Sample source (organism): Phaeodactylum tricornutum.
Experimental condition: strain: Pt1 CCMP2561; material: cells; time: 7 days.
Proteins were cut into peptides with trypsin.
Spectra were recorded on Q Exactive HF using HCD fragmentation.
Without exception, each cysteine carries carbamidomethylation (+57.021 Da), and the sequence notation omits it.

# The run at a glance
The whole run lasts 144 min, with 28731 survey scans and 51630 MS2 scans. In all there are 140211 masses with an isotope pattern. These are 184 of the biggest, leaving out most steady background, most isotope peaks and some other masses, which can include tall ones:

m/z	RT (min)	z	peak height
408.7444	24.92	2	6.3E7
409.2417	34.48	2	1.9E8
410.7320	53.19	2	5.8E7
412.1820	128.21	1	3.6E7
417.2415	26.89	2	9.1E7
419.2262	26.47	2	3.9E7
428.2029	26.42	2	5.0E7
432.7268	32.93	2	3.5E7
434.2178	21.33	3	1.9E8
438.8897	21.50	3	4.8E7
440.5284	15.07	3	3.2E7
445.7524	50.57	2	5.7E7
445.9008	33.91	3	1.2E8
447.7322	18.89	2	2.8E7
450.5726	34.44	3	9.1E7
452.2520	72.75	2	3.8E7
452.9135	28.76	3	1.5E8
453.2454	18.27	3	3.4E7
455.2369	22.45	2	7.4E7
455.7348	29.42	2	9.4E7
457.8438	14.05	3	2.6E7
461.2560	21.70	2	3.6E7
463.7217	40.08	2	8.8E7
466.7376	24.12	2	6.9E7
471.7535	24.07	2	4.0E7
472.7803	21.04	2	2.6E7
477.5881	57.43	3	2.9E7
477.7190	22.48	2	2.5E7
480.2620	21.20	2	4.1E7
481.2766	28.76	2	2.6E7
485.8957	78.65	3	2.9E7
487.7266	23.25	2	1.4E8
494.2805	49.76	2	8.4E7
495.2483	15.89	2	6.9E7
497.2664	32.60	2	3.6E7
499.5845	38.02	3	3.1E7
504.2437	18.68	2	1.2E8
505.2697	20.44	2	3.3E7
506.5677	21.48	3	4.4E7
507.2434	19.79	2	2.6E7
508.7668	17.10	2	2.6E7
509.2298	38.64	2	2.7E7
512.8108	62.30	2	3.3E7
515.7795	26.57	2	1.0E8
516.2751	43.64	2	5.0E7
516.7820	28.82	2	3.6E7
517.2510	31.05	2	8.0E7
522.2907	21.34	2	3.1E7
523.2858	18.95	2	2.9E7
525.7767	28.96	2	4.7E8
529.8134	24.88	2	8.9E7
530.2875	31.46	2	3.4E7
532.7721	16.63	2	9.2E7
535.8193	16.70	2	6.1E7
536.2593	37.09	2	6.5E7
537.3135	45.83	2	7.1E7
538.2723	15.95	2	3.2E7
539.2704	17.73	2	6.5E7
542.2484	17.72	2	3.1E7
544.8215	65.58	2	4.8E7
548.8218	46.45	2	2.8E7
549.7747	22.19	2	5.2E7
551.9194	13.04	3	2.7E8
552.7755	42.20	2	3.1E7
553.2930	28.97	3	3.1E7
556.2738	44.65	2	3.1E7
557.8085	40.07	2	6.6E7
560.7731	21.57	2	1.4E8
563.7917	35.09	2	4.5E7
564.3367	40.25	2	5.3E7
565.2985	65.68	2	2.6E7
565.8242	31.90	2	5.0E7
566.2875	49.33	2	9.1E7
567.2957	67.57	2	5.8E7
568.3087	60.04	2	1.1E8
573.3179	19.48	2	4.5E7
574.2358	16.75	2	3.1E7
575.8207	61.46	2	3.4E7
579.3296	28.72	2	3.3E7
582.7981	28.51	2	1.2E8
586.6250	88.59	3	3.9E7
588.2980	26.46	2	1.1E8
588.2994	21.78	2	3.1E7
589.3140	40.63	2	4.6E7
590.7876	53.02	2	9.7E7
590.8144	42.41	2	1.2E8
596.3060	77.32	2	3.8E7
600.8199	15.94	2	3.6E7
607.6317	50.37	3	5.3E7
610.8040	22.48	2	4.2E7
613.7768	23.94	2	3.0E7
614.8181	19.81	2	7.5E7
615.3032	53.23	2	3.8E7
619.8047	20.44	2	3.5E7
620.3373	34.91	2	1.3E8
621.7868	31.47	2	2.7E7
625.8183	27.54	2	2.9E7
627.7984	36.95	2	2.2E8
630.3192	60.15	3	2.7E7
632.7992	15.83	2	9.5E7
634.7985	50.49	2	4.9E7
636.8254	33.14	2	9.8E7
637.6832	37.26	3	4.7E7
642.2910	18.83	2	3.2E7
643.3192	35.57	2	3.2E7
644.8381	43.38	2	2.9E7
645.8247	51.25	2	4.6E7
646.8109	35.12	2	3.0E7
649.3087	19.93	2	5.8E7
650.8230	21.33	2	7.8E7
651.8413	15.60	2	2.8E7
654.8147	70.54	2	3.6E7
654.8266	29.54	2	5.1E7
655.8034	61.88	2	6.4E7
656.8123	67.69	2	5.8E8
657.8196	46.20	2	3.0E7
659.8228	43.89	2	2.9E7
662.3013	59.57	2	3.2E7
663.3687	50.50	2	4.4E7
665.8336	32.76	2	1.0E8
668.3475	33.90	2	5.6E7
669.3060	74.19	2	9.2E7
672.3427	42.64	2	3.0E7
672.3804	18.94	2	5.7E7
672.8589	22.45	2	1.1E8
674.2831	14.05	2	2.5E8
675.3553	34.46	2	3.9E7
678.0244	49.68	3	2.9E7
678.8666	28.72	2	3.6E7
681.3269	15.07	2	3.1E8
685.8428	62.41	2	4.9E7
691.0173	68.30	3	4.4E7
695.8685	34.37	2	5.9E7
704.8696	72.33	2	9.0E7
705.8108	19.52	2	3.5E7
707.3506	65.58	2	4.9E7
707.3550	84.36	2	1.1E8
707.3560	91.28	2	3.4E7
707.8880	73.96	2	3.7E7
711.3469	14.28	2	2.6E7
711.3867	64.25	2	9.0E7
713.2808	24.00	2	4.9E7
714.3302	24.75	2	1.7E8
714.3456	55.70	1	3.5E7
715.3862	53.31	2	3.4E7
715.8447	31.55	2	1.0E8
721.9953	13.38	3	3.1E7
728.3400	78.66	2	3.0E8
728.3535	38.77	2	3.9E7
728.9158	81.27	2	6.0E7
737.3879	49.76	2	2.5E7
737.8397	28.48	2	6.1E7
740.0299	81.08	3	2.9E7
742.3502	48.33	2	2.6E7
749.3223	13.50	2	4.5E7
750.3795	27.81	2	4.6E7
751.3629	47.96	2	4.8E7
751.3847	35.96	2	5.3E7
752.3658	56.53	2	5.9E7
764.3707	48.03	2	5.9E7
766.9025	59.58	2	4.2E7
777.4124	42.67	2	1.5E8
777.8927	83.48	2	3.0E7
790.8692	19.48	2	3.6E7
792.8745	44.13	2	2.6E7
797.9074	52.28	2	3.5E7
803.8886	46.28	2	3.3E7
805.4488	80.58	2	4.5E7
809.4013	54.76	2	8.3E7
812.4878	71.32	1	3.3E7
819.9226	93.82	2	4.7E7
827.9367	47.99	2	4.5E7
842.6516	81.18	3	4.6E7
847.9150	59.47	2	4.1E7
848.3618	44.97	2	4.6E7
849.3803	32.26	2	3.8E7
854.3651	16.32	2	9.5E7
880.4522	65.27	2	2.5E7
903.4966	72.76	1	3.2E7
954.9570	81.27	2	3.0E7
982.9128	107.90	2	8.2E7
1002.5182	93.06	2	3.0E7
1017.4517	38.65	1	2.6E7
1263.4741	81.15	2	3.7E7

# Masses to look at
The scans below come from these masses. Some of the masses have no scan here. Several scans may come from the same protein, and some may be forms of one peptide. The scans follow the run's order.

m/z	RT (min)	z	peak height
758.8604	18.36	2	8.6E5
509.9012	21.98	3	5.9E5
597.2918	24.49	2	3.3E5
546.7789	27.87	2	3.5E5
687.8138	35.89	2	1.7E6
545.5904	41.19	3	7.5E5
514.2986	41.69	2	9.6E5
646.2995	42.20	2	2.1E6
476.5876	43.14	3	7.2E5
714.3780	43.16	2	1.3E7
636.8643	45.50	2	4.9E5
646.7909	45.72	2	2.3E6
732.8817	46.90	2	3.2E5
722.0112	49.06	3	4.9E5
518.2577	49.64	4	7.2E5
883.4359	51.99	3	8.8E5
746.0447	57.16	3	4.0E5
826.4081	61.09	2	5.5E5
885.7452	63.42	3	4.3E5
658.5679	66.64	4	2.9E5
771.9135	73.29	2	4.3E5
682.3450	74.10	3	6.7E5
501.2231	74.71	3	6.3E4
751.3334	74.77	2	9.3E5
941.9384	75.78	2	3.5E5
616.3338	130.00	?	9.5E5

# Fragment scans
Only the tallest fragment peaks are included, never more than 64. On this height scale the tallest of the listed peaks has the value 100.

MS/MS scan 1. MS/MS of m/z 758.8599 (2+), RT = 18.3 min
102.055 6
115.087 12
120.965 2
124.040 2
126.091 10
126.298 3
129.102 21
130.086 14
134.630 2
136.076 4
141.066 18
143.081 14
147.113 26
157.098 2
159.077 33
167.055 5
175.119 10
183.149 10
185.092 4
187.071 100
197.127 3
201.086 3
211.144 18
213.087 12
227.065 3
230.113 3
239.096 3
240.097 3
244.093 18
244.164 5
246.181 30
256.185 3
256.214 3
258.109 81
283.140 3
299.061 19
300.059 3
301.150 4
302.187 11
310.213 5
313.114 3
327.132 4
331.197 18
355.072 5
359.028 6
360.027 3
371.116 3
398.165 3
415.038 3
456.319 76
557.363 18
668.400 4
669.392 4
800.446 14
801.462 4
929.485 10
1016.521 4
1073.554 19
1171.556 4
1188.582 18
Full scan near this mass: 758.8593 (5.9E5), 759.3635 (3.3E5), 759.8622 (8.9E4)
Proposed peptides:
* GEAADGSEDQTPIVK 99%
Identified fragments:
187.071  b2
258.109  b3
456.319  y4
159.077  a2
246.181  y2
147.113  y1
129.102  y1-H2O
1073.554  y10
557.363  y5
1188.582  y11
244.093  internal DQ
211.144  internal PI
800.446  y7
143.081  internal AA
130.086  y1-NH3
115.087  internal AA-CO
929.485  y8
183.149  internal PI-CO
102.055  E immonium
310.213  internal PIV
1171.556  y11-NH3
1016.521  y9
668.400  y6-NH3
240.097  b3-H2O
230.113  a3
201.086  internal EA

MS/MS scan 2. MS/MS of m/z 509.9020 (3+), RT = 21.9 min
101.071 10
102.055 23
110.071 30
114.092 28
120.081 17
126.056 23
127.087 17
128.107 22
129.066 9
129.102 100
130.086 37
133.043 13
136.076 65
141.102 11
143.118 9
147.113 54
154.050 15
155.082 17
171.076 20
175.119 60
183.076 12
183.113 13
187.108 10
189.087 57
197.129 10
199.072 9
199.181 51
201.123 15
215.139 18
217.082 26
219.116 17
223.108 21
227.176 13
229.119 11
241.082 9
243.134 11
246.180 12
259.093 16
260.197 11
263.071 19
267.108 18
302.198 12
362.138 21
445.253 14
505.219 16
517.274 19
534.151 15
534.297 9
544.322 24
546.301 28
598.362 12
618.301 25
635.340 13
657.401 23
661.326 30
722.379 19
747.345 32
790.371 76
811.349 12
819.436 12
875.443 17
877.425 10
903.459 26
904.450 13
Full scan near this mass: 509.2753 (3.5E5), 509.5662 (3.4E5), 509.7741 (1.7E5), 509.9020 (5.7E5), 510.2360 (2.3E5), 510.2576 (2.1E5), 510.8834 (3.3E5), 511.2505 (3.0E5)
Proposed peptides: no reliable match

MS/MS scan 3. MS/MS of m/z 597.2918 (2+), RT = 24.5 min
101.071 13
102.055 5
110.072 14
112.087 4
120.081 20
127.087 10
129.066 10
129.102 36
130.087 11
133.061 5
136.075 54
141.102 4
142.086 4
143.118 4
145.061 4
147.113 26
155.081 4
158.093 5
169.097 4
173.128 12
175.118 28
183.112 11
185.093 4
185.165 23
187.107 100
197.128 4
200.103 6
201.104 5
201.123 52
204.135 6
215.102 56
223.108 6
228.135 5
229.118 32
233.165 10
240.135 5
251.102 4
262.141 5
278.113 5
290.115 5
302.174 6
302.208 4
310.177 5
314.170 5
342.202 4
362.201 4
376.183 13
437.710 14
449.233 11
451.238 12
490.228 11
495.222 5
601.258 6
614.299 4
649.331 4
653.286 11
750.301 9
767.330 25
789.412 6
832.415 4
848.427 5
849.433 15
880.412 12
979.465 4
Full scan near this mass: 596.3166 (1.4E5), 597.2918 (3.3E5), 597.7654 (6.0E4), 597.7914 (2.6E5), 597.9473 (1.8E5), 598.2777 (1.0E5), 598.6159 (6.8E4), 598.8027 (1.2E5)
Proposed peptides:
* DVVINYNNDK 99%
Identified fragments:
187.107  a2
215.102  b2
136.075  Y immonium
129.102  y1-H2O
147.113  y1
767.330  y6
376.183  y3
880.412  y7
490.228  y4
653.286  y5
130.087  y1-NH3
750.301  y6-NH3
228.135  internal IN
278.113  internal NY
262.141  y2
314.170  b3
979.465  y8

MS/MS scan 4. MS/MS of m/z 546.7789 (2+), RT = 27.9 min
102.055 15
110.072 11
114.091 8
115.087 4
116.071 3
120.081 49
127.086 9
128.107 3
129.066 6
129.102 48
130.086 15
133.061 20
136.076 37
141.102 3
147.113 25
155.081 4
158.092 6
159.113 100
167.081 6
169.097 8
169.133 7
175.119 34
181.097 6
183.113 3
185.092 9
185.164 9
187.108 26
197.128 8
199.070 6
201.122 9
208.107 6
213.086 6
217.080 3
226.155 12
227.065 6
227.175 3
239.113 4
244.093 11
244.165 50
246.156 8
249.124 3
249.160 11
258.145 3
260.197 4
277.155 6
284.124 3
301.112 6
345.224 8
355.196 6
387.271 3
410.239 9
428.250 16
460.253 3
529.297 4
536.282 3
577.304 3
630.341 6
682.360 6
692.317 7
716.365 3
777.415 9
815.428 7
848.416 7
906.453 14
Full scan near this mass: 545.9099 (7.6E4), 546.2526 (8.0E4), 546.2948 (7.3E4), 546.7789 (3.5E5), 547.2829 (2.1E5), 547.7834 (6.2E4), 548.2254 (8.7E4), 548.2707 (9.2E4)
Proposed peptides:
* SVEFTTPSPK 90%
Identified fragments:
159.113  a2
244.165  y2
120.081  F immonium
129.102  y1-H2O
187.108  b2
147.113  y1
428.250  y4
102.055  E immonium
130.086  y1-NH3
906.453  y8
226.155  y2-H2O
410.239  y4-H2O
185.092  internal PS
777.415  y7
169.097  b2-H2O
630.341  y6
167.081  internal PS-H2O
529.297  y5
249.124  internal FT

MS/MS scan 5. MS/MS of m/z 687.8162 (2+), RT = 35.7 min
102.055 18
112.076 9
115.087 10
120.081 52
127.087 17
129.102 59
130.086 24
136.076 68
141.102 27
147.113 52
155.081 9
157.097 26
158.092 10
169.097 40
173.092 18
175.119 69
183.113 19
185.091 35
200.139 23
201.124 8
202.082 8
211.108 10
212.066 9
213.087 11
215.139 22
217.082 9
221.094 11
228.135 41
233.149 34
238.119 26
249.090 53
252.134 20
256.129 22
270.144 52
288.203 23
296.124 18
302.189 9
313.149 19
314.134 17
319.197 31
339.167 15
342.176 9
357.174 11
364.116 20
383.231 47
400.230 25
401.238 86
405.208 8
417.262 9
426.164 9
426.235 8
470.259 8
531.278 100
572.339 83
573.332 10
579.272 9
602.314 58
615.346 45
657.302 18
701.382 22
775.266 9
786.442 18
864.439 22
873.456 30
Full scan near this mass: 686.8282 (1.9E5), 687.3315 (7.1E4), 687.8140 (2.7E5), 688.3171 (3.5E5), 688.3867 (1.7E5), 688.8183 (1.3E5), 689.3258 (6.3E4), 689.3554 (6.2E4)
Proposed peptides:
* M[+15.9949]TDFYVAPDTAK 99%
Identified fragments:
531.278  y5
136.076  Y immonium
129.102  y1-H2O
602.314  y6
249.090  b2
147.113  y1
120.081  F immonium
185.091  b2-CH4SO
319.197  y3
130.086  y1-NH3
200.139  y2-H2O
864.439  y8
701.382  y7
364.116  b3
296.124  internal PDT-H2O
314.134  internal PDT
221.094  a2
426.164  internal DFY
201.124  y2-NH3

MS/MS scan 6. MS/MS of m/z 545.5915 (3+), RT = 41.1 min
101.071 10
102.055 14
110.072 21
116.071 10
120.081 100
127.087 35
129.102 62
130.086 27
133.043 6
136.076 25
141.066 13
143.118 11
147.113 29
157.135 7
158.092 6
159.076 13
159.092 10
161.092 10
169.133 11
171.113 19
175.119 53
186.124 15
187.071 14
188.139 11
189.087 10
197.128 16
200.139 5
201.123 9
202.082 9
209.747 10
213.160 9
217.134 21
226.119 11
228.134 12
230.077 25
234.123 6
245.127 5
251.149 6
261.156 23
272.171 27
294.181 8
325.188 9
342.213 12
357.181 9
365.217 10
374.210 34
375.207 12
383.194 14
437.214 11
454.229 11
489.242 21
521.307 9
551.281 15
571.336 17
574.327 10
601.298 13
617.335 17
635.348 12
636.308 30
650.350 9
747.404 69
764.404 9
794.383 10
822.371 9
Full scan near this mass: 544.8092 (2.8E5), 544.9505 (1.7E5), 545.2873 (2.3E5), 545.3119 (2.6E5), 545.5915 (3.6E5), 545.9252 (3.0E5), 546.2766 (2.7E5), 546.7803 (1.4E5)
Proposed peptides:
* GELHFTQGEFDQAR 99%
Identified fragments:
120.081  F immonium
175.119  y1
374.210  y3
636.308  y5
489.242  y4
110.072  H immonium
187.071  b2
102.055  E immonium
159.076  a2
437.214  b4
101.071  Q immonium
822.371  y7
158.092  y1-NH3
245.127  y4^2+

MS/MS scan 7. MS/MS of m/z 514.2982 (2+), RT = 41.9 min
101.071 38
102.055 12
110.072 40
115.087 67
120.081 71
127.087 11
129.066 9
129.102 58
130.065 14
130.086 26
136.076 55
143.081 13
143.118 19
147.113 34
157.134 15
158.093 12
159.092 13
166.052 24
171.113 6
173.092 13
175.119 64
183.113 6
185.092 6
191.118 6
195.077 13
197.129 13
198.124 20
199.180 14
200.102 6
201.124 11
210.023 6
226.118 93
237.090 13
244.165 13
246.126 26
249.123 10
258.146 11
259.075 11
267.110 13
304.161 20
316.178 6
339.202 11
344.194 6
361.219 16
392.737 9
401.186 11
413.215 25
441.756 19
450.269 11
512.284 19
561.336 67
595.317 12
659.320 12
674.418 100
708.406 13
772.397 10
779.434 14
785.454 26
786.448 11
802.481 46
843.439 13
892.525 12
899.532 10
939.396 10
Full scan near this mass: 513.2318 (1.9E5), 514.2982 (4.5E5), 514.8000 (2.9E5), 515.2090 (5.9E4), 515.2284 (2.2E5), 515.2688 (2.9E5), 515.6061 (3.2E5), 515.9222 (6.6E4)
Proposed peptides:
* GAPQLSISVR 99%
Identified fragments:
674.418  y6
226.118  b3
561.336  y5
175.119  y1
802.481  y7
101.071  a2
785.454  y7-NH3
198.124  a3
441.756  y8-NH3^2+
361.219  y3
158.093  y1-NH3
450.269  y8^2+
339.202  internal PQL
899.532  y8
129.066  b2
392.737  y7-H2O^2+
344.194  y3-NH3

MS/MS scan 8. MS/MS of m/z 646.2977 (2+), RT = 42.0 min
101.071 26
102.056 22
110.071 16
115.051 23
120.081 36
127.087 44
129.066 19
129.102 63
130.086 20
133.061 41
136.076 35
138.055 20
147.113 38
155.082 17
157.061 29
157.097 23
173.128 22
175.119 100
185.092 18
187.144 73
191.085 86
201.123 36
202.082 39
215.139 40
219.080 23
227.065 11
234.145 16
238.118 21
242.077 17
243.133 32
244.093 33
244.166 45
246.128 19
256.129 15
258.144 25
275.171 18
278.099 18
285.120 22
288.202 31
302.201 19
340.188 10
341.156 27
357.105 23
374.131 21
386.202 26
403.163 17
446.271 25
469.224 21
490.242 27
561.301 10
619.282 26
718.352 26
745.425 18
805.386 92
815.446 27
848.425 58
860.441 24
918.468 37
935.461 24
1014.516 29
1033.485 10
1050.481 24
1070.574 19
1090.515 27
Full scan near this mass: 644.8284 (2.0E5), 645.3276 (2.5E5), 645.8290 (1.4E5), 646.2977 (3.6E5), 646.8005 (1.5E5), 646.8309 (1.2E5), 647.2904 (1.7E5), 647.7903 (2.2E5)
Proposed peptides:
* SNGDISVEWER 99%
Identified fragments:
175.119  y1
805.386  y6
202.082  b2
918.468  y7
1090.515  y9
490.242  y3
619.282  y4
718.352  y5
357.105  b4-NH3
102.056  E immonium
374.131  b4
242.077  b3-NH3
1033.485  y8

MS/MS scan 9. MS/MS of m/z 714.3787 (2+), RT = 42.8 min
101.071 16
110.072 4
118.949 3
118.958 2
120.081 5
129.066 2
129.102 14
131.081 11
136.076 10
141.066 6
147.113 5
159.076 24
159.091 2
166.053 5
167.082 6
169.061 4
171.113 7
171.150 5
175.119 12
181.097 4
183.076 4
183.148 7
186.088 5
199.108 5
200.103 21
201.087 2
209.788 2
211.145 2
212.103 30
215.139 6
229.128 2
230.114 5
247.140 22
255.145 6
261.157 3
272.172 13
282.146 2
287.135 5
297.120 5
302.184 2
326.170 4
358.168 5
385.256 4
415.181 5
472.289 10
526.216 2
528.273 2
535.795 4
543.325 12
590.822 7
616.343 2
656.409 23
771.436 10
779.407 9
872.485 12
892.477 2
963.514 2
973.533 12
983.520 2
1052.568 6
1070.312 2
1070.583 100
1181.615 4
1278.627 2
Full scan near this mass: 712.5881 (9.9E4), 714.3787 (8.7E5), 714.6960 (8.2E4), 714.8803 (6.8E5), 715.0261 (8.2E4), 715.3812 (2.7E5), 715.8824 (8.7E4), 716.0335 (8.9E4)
Proposed peptides:
* ASAQPTTDLASLPR 99%
Identified fragments:
1070.583  y10
212.103  b3-H2O
159.076  b2
656.409  y6
200.103  internal AQ
101.071  Q immonium
272.172  y2
872.485  y8
543.325  y5
973.533  y9
175.119  y1
131.081  a2
472.289  y4
771.436  y7
183.148  internal LP-CO
590.822  y11-H2O^2+
171.113  internal PT-CO
141.066  b2-H2O
255.145  y2-NH3
1052.568  y10-H2O
358.168  b4
287.135  internal SAQ
230.114  b3
415.181  internal PTTD
199.108  internal PT
1181.615  y11-NH3
385.256  y3
535.795  y10^2+
181.097  internal PT-H2O
211.145  internal LP

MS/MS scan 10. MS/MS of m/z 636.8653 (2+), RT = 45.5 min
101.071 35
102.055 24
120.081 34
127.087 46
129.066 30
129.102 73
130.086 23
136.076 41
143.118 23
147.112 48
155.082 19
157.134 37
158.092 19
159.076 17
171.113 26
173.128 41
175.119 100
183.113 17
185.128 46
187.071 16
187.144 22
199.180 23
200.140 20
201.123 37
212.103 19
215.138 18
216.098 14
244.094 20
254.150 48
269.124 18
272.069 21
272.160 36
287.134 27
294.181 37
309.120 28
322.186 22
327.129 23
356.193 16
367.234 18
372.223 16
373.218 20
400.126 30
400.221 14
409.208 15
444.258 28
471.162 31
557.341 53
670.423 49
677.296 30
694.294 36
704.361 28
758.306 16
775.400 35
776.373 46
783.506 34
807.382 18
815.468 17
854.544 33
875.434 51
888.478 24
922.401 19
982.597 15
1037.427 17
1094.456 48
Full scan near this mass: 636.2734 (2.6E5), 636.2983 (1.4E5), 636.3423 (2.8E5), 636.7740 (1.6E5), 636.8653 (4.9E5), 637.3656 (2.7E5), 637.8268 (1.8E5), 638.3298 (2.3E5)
Proposed peptides:
* LASILAATNEAAK 90%
Identified fragments:
129.102  y1-H2O
254.150  b3-H2O
147.112  y1
185.128  b2
201.123  y2-NH3
157.134  a2
272.160  b3
775.400  y8
704.361  y7
287.134  internal ATN
102.055  E immonium
888.478  y9
130.086  y1-NH3
200.140  y2-H2O
269.124  internal ATN-H2O
367.234  b4-H2O
400.221  y4-H2O

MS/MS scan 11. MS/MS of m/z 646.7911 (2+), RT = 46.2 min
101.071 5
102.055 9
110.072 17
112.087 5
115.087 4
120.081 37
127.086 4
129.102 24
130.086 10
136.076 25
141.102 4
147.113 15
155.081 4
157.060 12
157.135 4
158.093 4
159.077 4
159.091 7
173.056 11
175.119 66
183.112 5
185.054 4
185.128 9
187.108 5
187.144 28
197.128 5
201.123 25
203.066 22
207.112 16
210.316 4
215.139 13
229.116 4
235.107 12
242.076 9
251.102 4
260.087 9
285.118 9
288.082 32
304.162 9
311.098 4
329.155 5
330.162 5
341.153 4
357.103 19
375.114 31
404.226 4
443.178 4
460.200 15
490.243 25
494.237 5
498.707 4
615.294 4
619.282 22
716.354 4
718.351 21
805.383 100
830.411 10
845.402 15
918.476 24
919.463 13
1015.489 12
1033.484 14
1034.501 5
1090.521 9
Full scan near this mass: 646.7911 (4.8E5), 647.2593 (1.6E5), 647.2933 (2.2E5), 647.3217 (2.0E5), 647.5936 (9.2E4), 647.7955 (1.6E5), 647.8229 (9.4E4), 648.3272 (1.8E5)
Compared with scan 8, this peptide measures about 0.99 Da heavier. Shared peaks include scan 8's y1, y3, y4, y5, y6, y8 and y9. Shifted by that mass: scan 8's b2 to 203.066, b4 to 375.114.
Proposed peptides:
* SN[+0.9840]GDISVEWER 98%
Identified fragments:
805.383  y6
175.119  y1
288.082  internal N[+0.9840]GD
375.114  b4
490.243  y3
201.123  internal IS
619.282  y4
203.066  b2
718.351  y5
357.103  b4-H2O
1033.484  y8
1015.489  y8-H2O
173.056  internal N[+0.9840]G
242.076  b3-H2O
260.087  b3
1090.521  y9
102.055  E immonium
304.162  y2
159.091  W immonium
112.087  R-NH3 immonium
187.108  internal SV
183.112  internal IS-H2O
185.054  b2-H2O
158.093  y1-NH3
229.116  internal DI

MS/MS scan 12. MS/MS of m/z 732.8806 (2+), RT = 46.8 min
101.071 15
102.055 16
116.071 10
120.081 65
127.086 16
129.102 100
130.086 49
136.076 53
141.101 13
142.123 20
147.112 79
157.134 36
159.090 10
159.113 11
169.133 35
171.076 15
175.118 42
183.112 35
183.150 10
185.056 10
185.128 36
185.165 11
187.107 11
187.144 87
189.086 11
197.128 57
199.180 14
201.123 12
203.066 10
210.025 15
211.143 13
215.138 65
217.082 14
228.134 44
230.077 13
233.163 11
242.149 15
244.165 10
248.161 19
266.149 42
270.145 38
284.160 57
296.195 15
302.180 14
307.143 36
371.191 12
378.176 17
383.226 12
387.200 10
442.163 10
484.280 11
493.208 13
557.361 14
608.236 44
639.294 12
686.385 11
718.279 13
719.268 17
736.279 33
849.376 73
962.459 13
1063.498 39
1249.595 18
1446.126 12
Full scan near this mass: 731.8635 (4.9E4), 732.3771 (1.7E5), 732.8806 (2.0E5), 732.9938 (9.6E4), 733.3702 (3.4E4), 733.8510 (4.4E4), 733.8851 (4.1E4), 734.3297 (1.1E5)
Proposed peptides:
* ITSVTILQDDACK isolated at M+1 90%
Identified fragments:
129.102  y1-H2O
187.144  a2
147.112  y1
849.376  y7
215.138  b2
284.160  b3-H2O
197.128  b2-H2O
130.086  y1-NH3
608.236  y5
1063.498  y9
307.143  y2
183.112  internal VT-H2O
736.279  y6
1249.595  y11
378.176  y3
719.268  y6-NH3
171.076  internal TS-H2O
242.149  internal LQ
101.071  Q immonium
962.459  y8
718.279  y6-H2O
493.208  y4
383.226  b4-H2O
201.123  internal VT
189.086  internal TS
484.280  b5-H2O
159.113  internal SV-CO
187.107  internal SV

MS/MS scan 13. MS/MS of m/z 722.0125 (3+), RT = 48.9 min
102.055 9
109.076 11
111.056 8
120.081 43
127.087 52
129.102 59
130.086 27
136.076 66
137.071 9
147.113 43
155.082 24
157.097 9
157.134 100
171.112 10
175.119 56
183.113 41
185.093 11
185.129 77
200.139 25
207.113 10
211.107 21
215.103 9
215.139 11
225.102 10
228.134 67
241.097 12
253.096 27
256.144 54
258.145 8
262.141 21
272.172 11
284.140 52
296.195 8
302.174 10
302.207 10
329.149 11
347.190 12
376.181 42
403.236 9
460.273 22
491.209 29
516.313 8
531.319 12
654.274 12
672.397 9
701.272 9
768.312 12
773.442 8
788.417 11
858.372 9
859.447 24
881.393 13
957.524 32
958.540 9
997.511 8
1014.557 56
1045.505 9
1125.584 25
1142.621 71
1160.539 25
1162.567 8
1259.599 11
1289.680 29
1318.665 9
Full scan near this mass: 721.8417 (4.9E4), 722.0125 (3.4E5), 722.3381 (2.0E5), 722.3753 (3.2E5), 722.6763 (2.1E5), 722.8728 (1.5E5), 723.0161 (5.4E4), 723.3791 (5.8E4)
Against scan 3, the neutral mass is about 970.45 Da heavier. Recurring here: scan 3's y1, y2 and y3.
Proposed peptides:
* LNLEDNDRDVVINYN[+0.9840]NDK 85%
Identified fragments:
228.134  b2
136.076  Y immonium
129.102  y1-H2O
147.113  y1
376.181  y3
491.209  y4
130.086  y1-NH3
200.139  a2
262.141  y2
211.107  b2-NH3
881.393  y7
768.312  y6
654.274  y5
102.055  E immonium

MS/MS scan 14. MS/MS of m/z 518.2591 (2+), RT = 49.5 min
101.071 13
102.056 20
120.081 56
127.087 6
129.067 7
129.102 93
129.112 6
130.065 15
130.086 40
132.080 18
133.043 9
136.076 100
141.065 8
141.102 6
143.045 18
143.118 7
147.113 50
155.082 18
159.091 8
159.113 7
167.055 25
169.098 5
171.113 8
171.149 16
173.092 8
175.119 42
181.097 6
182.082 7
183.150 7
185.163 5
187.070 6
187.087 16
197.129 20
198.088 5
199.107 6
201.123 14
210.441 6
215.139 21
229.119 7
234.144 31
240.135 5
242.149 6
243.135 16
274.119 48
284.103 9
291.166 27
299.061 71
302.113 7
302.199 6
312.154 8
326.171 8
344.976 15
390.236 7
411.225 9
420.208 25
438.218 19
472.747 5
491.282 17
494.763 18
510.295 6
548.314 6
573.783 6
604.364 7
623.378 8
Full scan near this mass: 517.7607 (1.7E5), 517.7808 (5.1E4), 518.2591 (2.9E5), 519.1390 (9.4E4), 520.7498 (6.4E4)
Proposed peptides:
* DWEITVGSK isolated at M+1 90%
Identified fragments:
129.102  y1-H2O
147.113  y1
274.119  a2
130.086  y1-NH3
234.144  y2
291.166  y3
102.056  E immonium
491.282  y5
284.103  b2-H2O
159.091  W immonium
302.113  b2
390.236  y4
604.364  y6

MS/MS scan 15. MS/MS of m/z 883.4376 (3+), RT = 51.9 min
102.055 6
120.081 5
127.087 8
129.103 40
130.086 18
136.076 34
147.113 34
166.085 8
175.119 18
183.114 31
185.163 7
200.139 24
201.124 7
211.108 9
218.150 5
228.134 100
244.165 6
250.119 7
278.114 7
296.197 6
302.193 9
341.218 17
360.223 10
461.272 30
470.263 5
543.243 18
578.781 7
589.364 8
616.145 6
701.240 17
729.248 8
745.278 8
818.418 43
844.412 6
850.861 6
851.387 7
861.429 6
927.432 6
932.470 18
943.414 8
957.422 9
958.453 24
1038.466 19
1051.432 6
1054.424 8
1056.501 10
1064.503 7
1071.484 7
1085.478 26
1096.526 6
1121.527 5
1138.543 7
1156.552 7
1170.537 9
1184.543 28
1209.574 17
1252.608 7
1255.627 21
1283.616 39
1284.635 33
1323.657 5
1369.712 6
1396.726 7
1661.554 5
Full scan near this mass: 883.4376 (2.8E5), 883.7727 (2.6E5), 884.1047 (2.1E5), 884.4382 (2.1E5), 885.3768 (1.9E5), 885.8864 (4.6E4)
Compared with scan 13, the neutral mass is about 484.28 Da heavier. The peaks in common include that scan's b2 and y1. Shifted by that mass: scan 13's y5 to 1138.543 (y9 here), y6 to 1252.608 (y10 here).
Proposed peptides:
* LNLEDNDRDVVINYNNDK[+43.0058]TNVK 60%
Identified fragments:
228.134  b2
129.103  y1-H2O
1283.616  b11
136.076  Y immonium
147.113  y1
461.272  y4
1184.543  b10
1085.478  b9
200.139  a2
958.453  y8-NH3
1255.627  a11
543.243  b9^2+
130.086  y1-NH3
341.218  b3
360.223  y3
211.108  b2-NH3
250.119  internal NY-CO
1138.543  y9
1252.608  y10
1396.726  b12
278.114  internal NY
1156.552  a10
102.055  E immonium
861.429  y7
844.412  y7-NH3
1121.527  y9-NH3
470.263  b4

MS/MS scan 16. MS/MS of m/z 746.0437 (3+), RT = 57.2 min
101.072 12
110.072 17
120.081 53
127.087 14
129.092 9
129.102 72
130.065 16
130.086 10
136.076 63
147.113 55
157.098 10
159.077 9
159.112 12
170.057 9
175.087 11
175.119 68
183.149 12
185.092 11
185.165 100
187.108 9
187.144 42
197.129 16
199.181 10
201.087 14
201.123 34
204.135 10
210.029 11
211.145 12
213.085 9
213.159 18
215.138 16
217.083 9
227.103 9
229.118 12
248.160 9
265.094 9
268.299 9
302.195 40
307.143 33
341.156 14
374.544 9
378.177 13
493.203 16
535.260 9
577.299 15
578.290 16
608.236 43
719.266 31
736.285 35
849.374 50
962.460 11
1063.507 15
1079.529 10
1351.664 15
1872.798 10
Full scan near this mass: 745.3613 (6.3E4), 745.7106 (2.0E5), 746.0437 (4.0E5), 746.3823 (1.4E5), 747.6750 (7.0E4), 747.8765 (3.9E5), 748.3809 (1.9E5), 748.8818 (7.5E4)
Proposed peptides:
* VLSDNDKITSVTILQDDACK isolated at M+1 95%
Identified fragments:
185.165  a2
129.102  y1-H2O
147.113  y1
849.374  y7
608.236  y5
736.285  y6
307.143  y2
719.266  y6-NH3
213.159  b2
493.203  y4
1063.507  y9
378.177  y3
101.072  Q immonium
962.460  y8
130.086  y1-NH3

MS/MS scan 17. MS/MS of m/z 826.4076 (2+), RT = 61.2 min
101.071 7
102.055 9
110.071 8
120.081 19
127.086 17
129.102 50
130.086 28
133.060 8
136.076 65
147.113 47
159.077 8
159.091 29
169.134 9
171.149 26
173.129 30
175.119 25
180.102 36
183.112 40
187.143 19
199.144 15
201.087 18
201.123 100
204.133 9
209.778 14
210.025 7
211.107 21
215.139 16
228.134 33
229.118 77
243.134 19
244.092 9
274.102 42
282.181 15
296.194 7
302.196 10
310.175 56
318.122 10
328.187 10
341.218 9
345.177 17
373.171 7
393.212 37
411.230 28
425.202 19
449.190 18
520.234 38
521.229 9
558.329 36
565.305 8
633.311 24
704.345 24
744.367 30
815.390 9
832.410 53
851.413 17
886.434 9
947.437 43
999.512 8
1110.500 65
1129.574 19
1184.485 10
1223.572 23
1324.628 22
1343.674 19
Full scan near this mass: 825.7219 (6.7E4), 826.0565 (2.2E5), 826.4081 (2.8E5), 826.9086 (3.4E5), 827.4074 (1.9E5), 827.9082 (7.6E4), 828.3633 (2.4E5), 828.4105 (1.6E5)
Proposed peptides:
* EVVTLYDQALANCR 99%
Identified fragments:
201.123  a2
229.118  b2
136.076  Y immonium
1110.500  y9
310.175  b3-H2O
832.410  y7
947.437  y8
520.234  y4
411.230  b4-H2O
171.149  internal VV-CO
175.119  y1
704.345  y6
633.311  y5
1223.572  y10
1324.628  y11
211.107  b2-H2O
187.143  internal TL-CO
449.190  y3
215.139  internal TL
199.144  internal VV
328.187  b3
318.122  y2-NH3
102.055  a1
815.390  y7-NH3
244.092  internal DQ
101.071  Q immonium

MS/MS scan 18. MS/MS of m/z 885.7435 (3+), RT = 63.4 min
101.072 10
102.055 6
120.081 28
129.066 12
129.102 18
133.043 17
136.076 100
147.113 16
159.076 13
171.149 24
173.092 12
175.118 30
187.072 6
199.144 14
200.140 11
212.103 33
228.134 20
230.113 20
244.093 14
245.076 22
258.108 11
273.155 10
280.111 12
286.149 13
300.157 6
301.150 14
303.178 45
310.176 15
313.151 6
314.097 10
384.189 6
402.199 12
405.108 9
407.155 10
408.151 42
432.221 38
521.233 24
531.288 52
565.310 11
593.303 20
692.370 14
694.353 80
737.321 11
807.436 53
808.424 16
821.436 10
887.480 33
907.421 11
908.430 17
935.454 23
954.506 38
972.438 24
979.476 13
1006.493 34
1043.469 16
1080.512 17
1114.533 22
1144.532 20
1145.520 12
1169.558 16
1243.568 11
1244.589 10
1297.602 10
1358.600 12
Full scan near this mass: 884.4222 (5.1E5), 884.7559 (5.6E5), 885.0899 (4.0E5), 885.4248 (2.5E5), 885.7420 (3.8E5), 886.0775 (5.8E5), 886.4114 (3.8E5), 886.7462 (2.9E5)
Proposed peptides:
* VVEQHVQDAYGADECFLYVEQR 99%
Identified fragments:
136.076  Y immonium
694.353  y5
807.436  y6
531.288  y4
303.178  y2
432.221  y3
954.506  y7
1006.493  b9
175.118  y1
120.081  F immonium
171.149  a2
972.438  b17-H2O^2+
935.454  b8
1114.533  y8
245.076  internal DE
228.134  internal VQ
593.303  b5
230.113  internal EQ-CO
133.043  C(cam) immonium
1169.558  b10
310.176  b3-H2O
199.144  b2
692.370  b6
244.093  internal QD
159.076  internal DA-CO
286.149  y2-NH3
1358.600  y10
129.066  internal GA
1243.568  y9
258.108  internal EQ
200.140  internal VQ-CO
565.310  a5
101.072  Q immonium
407.155  internal DAYG
405.108  internal DEC
187.072  internal DA
102.055  E immonium

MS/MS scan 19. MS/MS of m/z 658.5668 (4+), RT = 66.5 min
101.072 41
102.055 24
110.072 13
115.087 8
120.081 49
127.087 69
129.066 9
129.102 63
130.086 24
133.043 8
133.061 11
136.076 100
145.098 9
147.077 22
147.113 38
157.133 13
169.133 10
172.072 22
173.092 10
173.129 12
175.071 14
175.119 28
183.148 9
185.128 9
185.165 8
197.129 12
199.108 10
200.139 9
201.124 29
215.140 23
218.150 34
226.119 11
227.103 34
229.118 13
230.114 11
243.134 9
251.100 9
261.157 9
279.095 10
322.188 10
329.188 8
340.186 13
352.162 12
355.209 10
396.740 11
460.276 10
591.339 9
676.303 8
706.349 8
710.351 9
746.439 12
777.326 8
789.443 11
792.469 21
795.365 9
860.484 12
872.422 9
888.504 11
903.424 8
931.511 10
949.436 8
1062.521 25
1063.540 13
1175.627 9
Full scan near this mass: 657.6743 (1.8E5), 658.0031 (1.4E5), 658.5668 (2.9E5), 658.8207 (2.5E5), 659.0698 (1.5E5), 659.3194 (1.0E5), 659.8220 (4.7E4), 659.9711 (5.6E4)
Proposed peptides:
* GNQPELALEDCTQILDQDVHHAK 90%
Identified fragments:
129.102  y1-H2O
101.072  Q immonium
147.113  y1
218.150  y2
201.124  y2-NH3
1062.521  y9
102.055  E immonium
130.086  y1-NH3
172.072  b2
340.186  internal PEL
110.072  H immonium
352.162  internal DVH
355.209  y3
710.351  b7
591.339  y5
1175.627  y10
200.139  y2-H2O
949.436  y8
133.043  C(cam) immonium

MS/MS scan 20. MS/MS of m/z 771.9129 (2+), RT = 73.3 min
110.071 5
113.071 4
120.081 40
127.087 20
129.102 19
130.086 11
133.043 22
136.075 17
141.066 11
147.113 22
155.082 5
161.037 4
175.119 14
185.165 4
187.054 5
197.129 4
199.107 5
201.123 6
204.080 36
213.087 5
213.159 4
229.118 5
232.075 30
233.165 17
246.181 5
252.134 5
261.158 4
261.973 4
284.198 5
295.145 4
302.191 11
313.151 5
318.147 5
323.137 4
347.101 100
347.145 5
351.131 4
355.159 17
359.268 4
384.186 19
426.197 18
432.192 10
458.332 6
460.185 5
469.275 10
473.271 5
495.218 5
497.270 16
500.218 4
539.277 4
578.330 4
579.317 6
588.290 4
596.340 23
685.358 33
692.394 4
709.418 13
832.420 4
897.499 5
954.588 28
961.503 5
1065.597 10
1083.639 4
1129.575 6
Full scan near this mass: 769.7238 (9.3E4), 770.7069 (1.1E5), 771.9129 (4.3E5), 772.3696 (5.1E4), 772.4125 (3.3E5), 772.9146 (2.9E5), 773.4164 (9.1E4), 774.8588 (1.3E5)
Proposed peptides:
* CADLEPTNALVLVK 99%
Identified fragments:
347.101  b3
204.080  a2
232.075  b2
954.588  y9
596.340  internal PTNALV
147.113  y1
133.043  a1
384.186  internal PTNA
129.102  y1-H2O
497.270  internal PTNAL
130.086  y1-NH3
432.192  a4
458.332  y4
313.151  internal PTN
246.181  y2
284.198  internal ALV
460.185  b4
1083.639  y10
359.268  y3

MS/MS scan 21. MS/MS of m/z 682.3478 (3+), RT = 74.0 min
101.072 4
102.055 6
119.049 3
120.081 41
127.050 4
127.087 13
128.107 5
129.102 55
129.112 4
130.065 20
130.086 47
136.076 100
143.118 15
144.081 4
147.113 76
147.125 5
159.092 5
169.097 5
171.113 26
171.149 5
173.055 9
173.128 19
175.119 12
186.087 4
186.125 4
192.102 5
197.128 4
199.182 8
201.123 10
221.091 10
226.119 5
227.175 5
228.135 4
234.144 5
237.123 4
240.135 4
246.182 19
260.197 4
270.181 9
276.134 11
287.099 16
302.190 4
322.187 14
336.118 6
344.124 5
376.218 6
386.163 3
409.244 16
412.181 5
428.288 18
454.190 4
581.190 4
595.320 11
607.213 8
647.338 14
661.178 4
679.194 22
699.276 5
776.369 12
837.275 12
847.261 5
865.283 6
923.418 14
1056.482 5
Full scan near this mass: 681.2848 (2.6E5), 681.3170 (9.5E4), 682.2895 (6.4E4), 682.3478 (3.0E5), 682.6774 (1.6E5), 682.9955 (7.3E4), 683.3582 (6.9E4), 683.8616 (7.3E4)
Proposed peptides:
* DGNVANIDKELVEGVDAASK isolated at M+1 80%
Identified fragments:
147.113  y1
129.102  y1-H2O
130.086  y1-NH3
287.099  b3
647.338  y7
776.369  y8
173.055  b2
102.055  E immonium
376.218  y4
234.144  y2
1056.482  b10
237.123  y5-H2O^2+
386.163  b4

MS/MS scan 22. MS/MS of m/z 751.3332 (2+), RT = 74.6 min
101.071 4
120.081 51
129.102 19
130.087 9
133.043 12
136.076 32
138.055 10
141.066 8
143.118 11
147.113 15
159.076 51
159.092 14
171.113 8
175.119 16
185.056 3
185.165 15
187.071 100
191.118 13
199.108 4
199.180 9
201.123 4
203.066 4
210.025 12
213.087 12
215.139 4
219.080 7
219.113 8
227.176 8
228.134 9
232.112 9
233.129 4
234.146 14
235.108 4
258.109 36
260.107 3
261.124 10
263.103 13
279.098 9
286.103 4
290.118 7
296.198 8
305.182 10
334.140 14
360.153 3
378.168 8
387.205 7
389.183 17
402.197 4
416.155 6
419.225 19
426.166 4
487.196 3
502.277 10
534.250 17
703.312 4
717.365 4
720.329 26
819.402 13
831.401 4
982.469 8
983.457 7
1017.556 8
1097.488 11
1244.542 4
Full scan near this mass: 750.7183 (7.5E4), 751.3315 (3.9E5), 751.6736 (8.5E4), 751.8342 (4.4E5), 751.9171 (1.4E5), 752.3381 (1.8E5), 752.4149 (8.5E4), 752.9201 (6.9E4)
Proposed peptides:
* DAAFDYVWDNASK 99%
Identified fragments:
187.071  b2
120.081  F immonium
159.076  a2
258.109  b3
136.076  Y immonium
720.329  y6
129.102  y1-H2O
419.225  y4
534.250  y5
147.113  y1
159.092  W immonium
234.146  y2
334.140  internal AFD
263.103  internal FD
191.118  internal AF-CO
819.402  y7
1097.488  y9
305.182  y3
279.098  internal DY
130.087  y1-NH3
982.469  y8
219.113  internal AF
378.168  internal DYV
416.155  internal WDN
402.197  y4-NH3
1244.542  y10
426.166  internal FDY
703.312  y6-NH3
235.108  internal FD-CO
487.196  internal WDNA

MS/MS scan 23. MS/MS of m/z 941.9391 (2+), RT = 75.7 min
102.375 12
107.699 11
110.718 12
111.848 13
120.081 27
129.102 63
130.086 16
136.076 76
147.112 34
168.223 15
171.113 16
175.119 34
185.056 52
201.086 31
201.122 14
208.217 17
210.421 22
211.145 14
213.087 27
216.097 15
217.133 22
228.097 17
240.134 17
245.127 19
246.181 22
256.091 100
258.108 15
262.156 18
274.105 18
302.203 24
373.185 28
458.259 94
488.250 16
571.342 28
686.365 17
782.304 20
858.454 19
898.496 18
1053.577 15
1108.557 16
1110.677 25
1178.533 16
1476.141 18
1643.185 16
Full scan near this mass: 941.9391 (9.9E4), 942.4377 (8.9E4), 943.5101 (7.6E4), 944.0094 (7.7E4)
Proposed peptides:
* DSAEPFQSYATDLPDVK 99%
Identified fragments:
256.091  b3-H2O
458.259  y4
136.076  Y immonium
129.102  y1-H2O
185.056  b2-H2O
147.112  y1
201.086  internal AE
571.342  y5
373.185  internal PFQ
120.081  F immonium
213.087  internal PD
217.133  internal PF-CO
246.181  y2
245.127  internal PF
858.454  y8
274.105  b3
686.365  y6
130.086  y1-NH3
1108.557  y10
216.097  internal QS
211.145  internal LP

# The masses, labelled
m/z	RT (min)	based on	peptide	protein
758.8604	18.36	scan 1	GEAADGSEDQTPIVK	Ancillary SecYEG translocon subunit/Cell division coordinator CpoB TPR domain-containing protein (B7G3J4)
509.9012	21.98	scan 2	no label	-
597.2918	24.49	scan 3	DVVINYNNDK	Uncharacterized protein (B7GA37)
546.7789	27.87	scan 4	SVEFTTPSPK	Ancillary SecYEG translocon subunit/Cell division coordinator CpoB TPR domain-containing protein (B7G3J4)
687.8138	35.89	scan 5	M[+15.9949]TDFYVAPDTAK	NAD-dependent epimerase/dehydratase domain-containing protein (A0A8J9S034)
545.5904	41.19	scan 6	GELHFTQGEFDQAR	Ancillary SecYEG translocon subunit/Cell division coordinator CpoB TPR domain-containing protein (B7G3J4)
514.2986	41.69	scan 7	GAPQLSISVR	Uncharacterized protein (B7GA37)
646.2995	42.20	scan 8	SNGDISVEWER	Uncharacterized protein (B7GA37)
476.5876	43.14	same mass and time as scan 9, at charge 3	ASAQPTTDLASLPR	Uncharacterized protein (B7GA37)
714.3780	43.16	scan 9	ASAQPTTDLASLPR	Uncharacterized protein (B7GA37)
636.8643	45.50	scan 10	LASILAATNEAAK	Ancillary SecYEG translocon subunit/Cell division coordinator CpoB TPR domain-containing protein (B7G3J4)
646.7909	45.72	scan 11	SN[+0.9840]GDISVEWER	Uncharacterized protein (B7GA37)
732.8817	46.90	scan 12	ITSVTILQDDACK isolated at M+1	NAD-dependent epimerase/dehydratase domain-containing protein (A0A8J9S034)
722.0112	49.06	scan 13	LNLEDNDRDVVINYN[+0.9840]NDK	Uncharacterized protein (B7GA37)
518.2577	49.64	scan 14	DWEITVGSK isolated at M+1	NAD-dependent epimerase/dehydratase domain-containing protein (A0A8J9S034)
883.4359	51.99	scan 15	LNLEDNDRDVVINYNNDK[+43.0058]TNVK (uncertain)	Uncharacterized protein (B7GA37), if the peptide is right
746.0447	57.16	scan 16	VLSDNDKITSVTILQDDACK isolated at M+1	NAD-dependent epimerase/dehydratase domain-containing protein (A0A8J9S034)
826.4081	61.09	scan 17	EVVTLYDQALANCR	Ancillary SecYEG translocon subunit/Cell division coordinator CpoB TPR domain-containing protein (B7G3J4)
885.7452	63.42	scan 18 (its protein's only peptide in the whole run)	VVEQHVQDAYGADECFLYVEQR	N-acetyltransferase domain-containing protein (A0A8J9TR79) (rests on one peptide)
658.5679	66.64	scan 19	GNQPELALEDCTQILDQDVHHAK	Ancillary SecYEG translocon subunit/Cell division coordinator CpoB TPR domain-containing protein (B7G3J4)
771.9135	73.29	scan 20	CADLEPTNALVLVK	Ancillary SecYEG translocon subunit/Cell division coordinator CpoB TPR domain-containing protein (B7G3J4)
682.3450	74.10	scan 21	DGNVANIDKELVEGVDAASK isolated at M+1 (uncertain)	Ancillary SecYEG translocon subunit/Cell division coordinator CpoB TPR domain-containing protein (B7G3J4), if the peptide is right
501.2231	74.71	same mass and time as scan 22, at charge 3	DAAFDYVWDNASK	NAD-dependent epimerase/dehydratase domain-containing protein (A0A8J9S034)
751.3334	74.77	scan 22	DAAFDYVWDNASK	NAD-dependent epimerase/dehydratase domain-containing protein (A0A8J9S034)
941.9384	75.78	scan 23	DSAEPFQSYATDLPDVK	NAD-dependent epimerase/dehydratase domain-containing protein (A0A8J9S034)
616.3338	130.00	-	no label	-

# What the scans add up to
- Scans 1, 4, 6, 10, 17, 19 and 20: 7 peptides of Ancillary SecYEG translocon subunit/Cell division coordinator CpoB TPR domain-containing protein (PHATRDRAFT_47492, B7G3J4). These scans cover residues 51-60, 73-87, 165-187, 387-400, 469-481, 504-517 and 594-607 of its 640 residues. Scan 21 may belong here too.
- Scans 3, 7, 8, 9, 11 and 13: 5 peptides of Uncharacterized protein (PHATRDRAFT_49286, B7GA37). These scans cover residues 58-67, 100-113, 191-208 and 240-250 of its 303 residues. Scan 15 may belong here too.
- Scans 5, 12, 14, 16, 22 and 23: 6 peptides of NAD-dependent epimerase/dehydratase domain-containing protein (PTTT1_LOCUS5212, A0A8J9S034). These scans cover residues 65-101, 124-136, 319-330 and 369-377 of its 404 residues.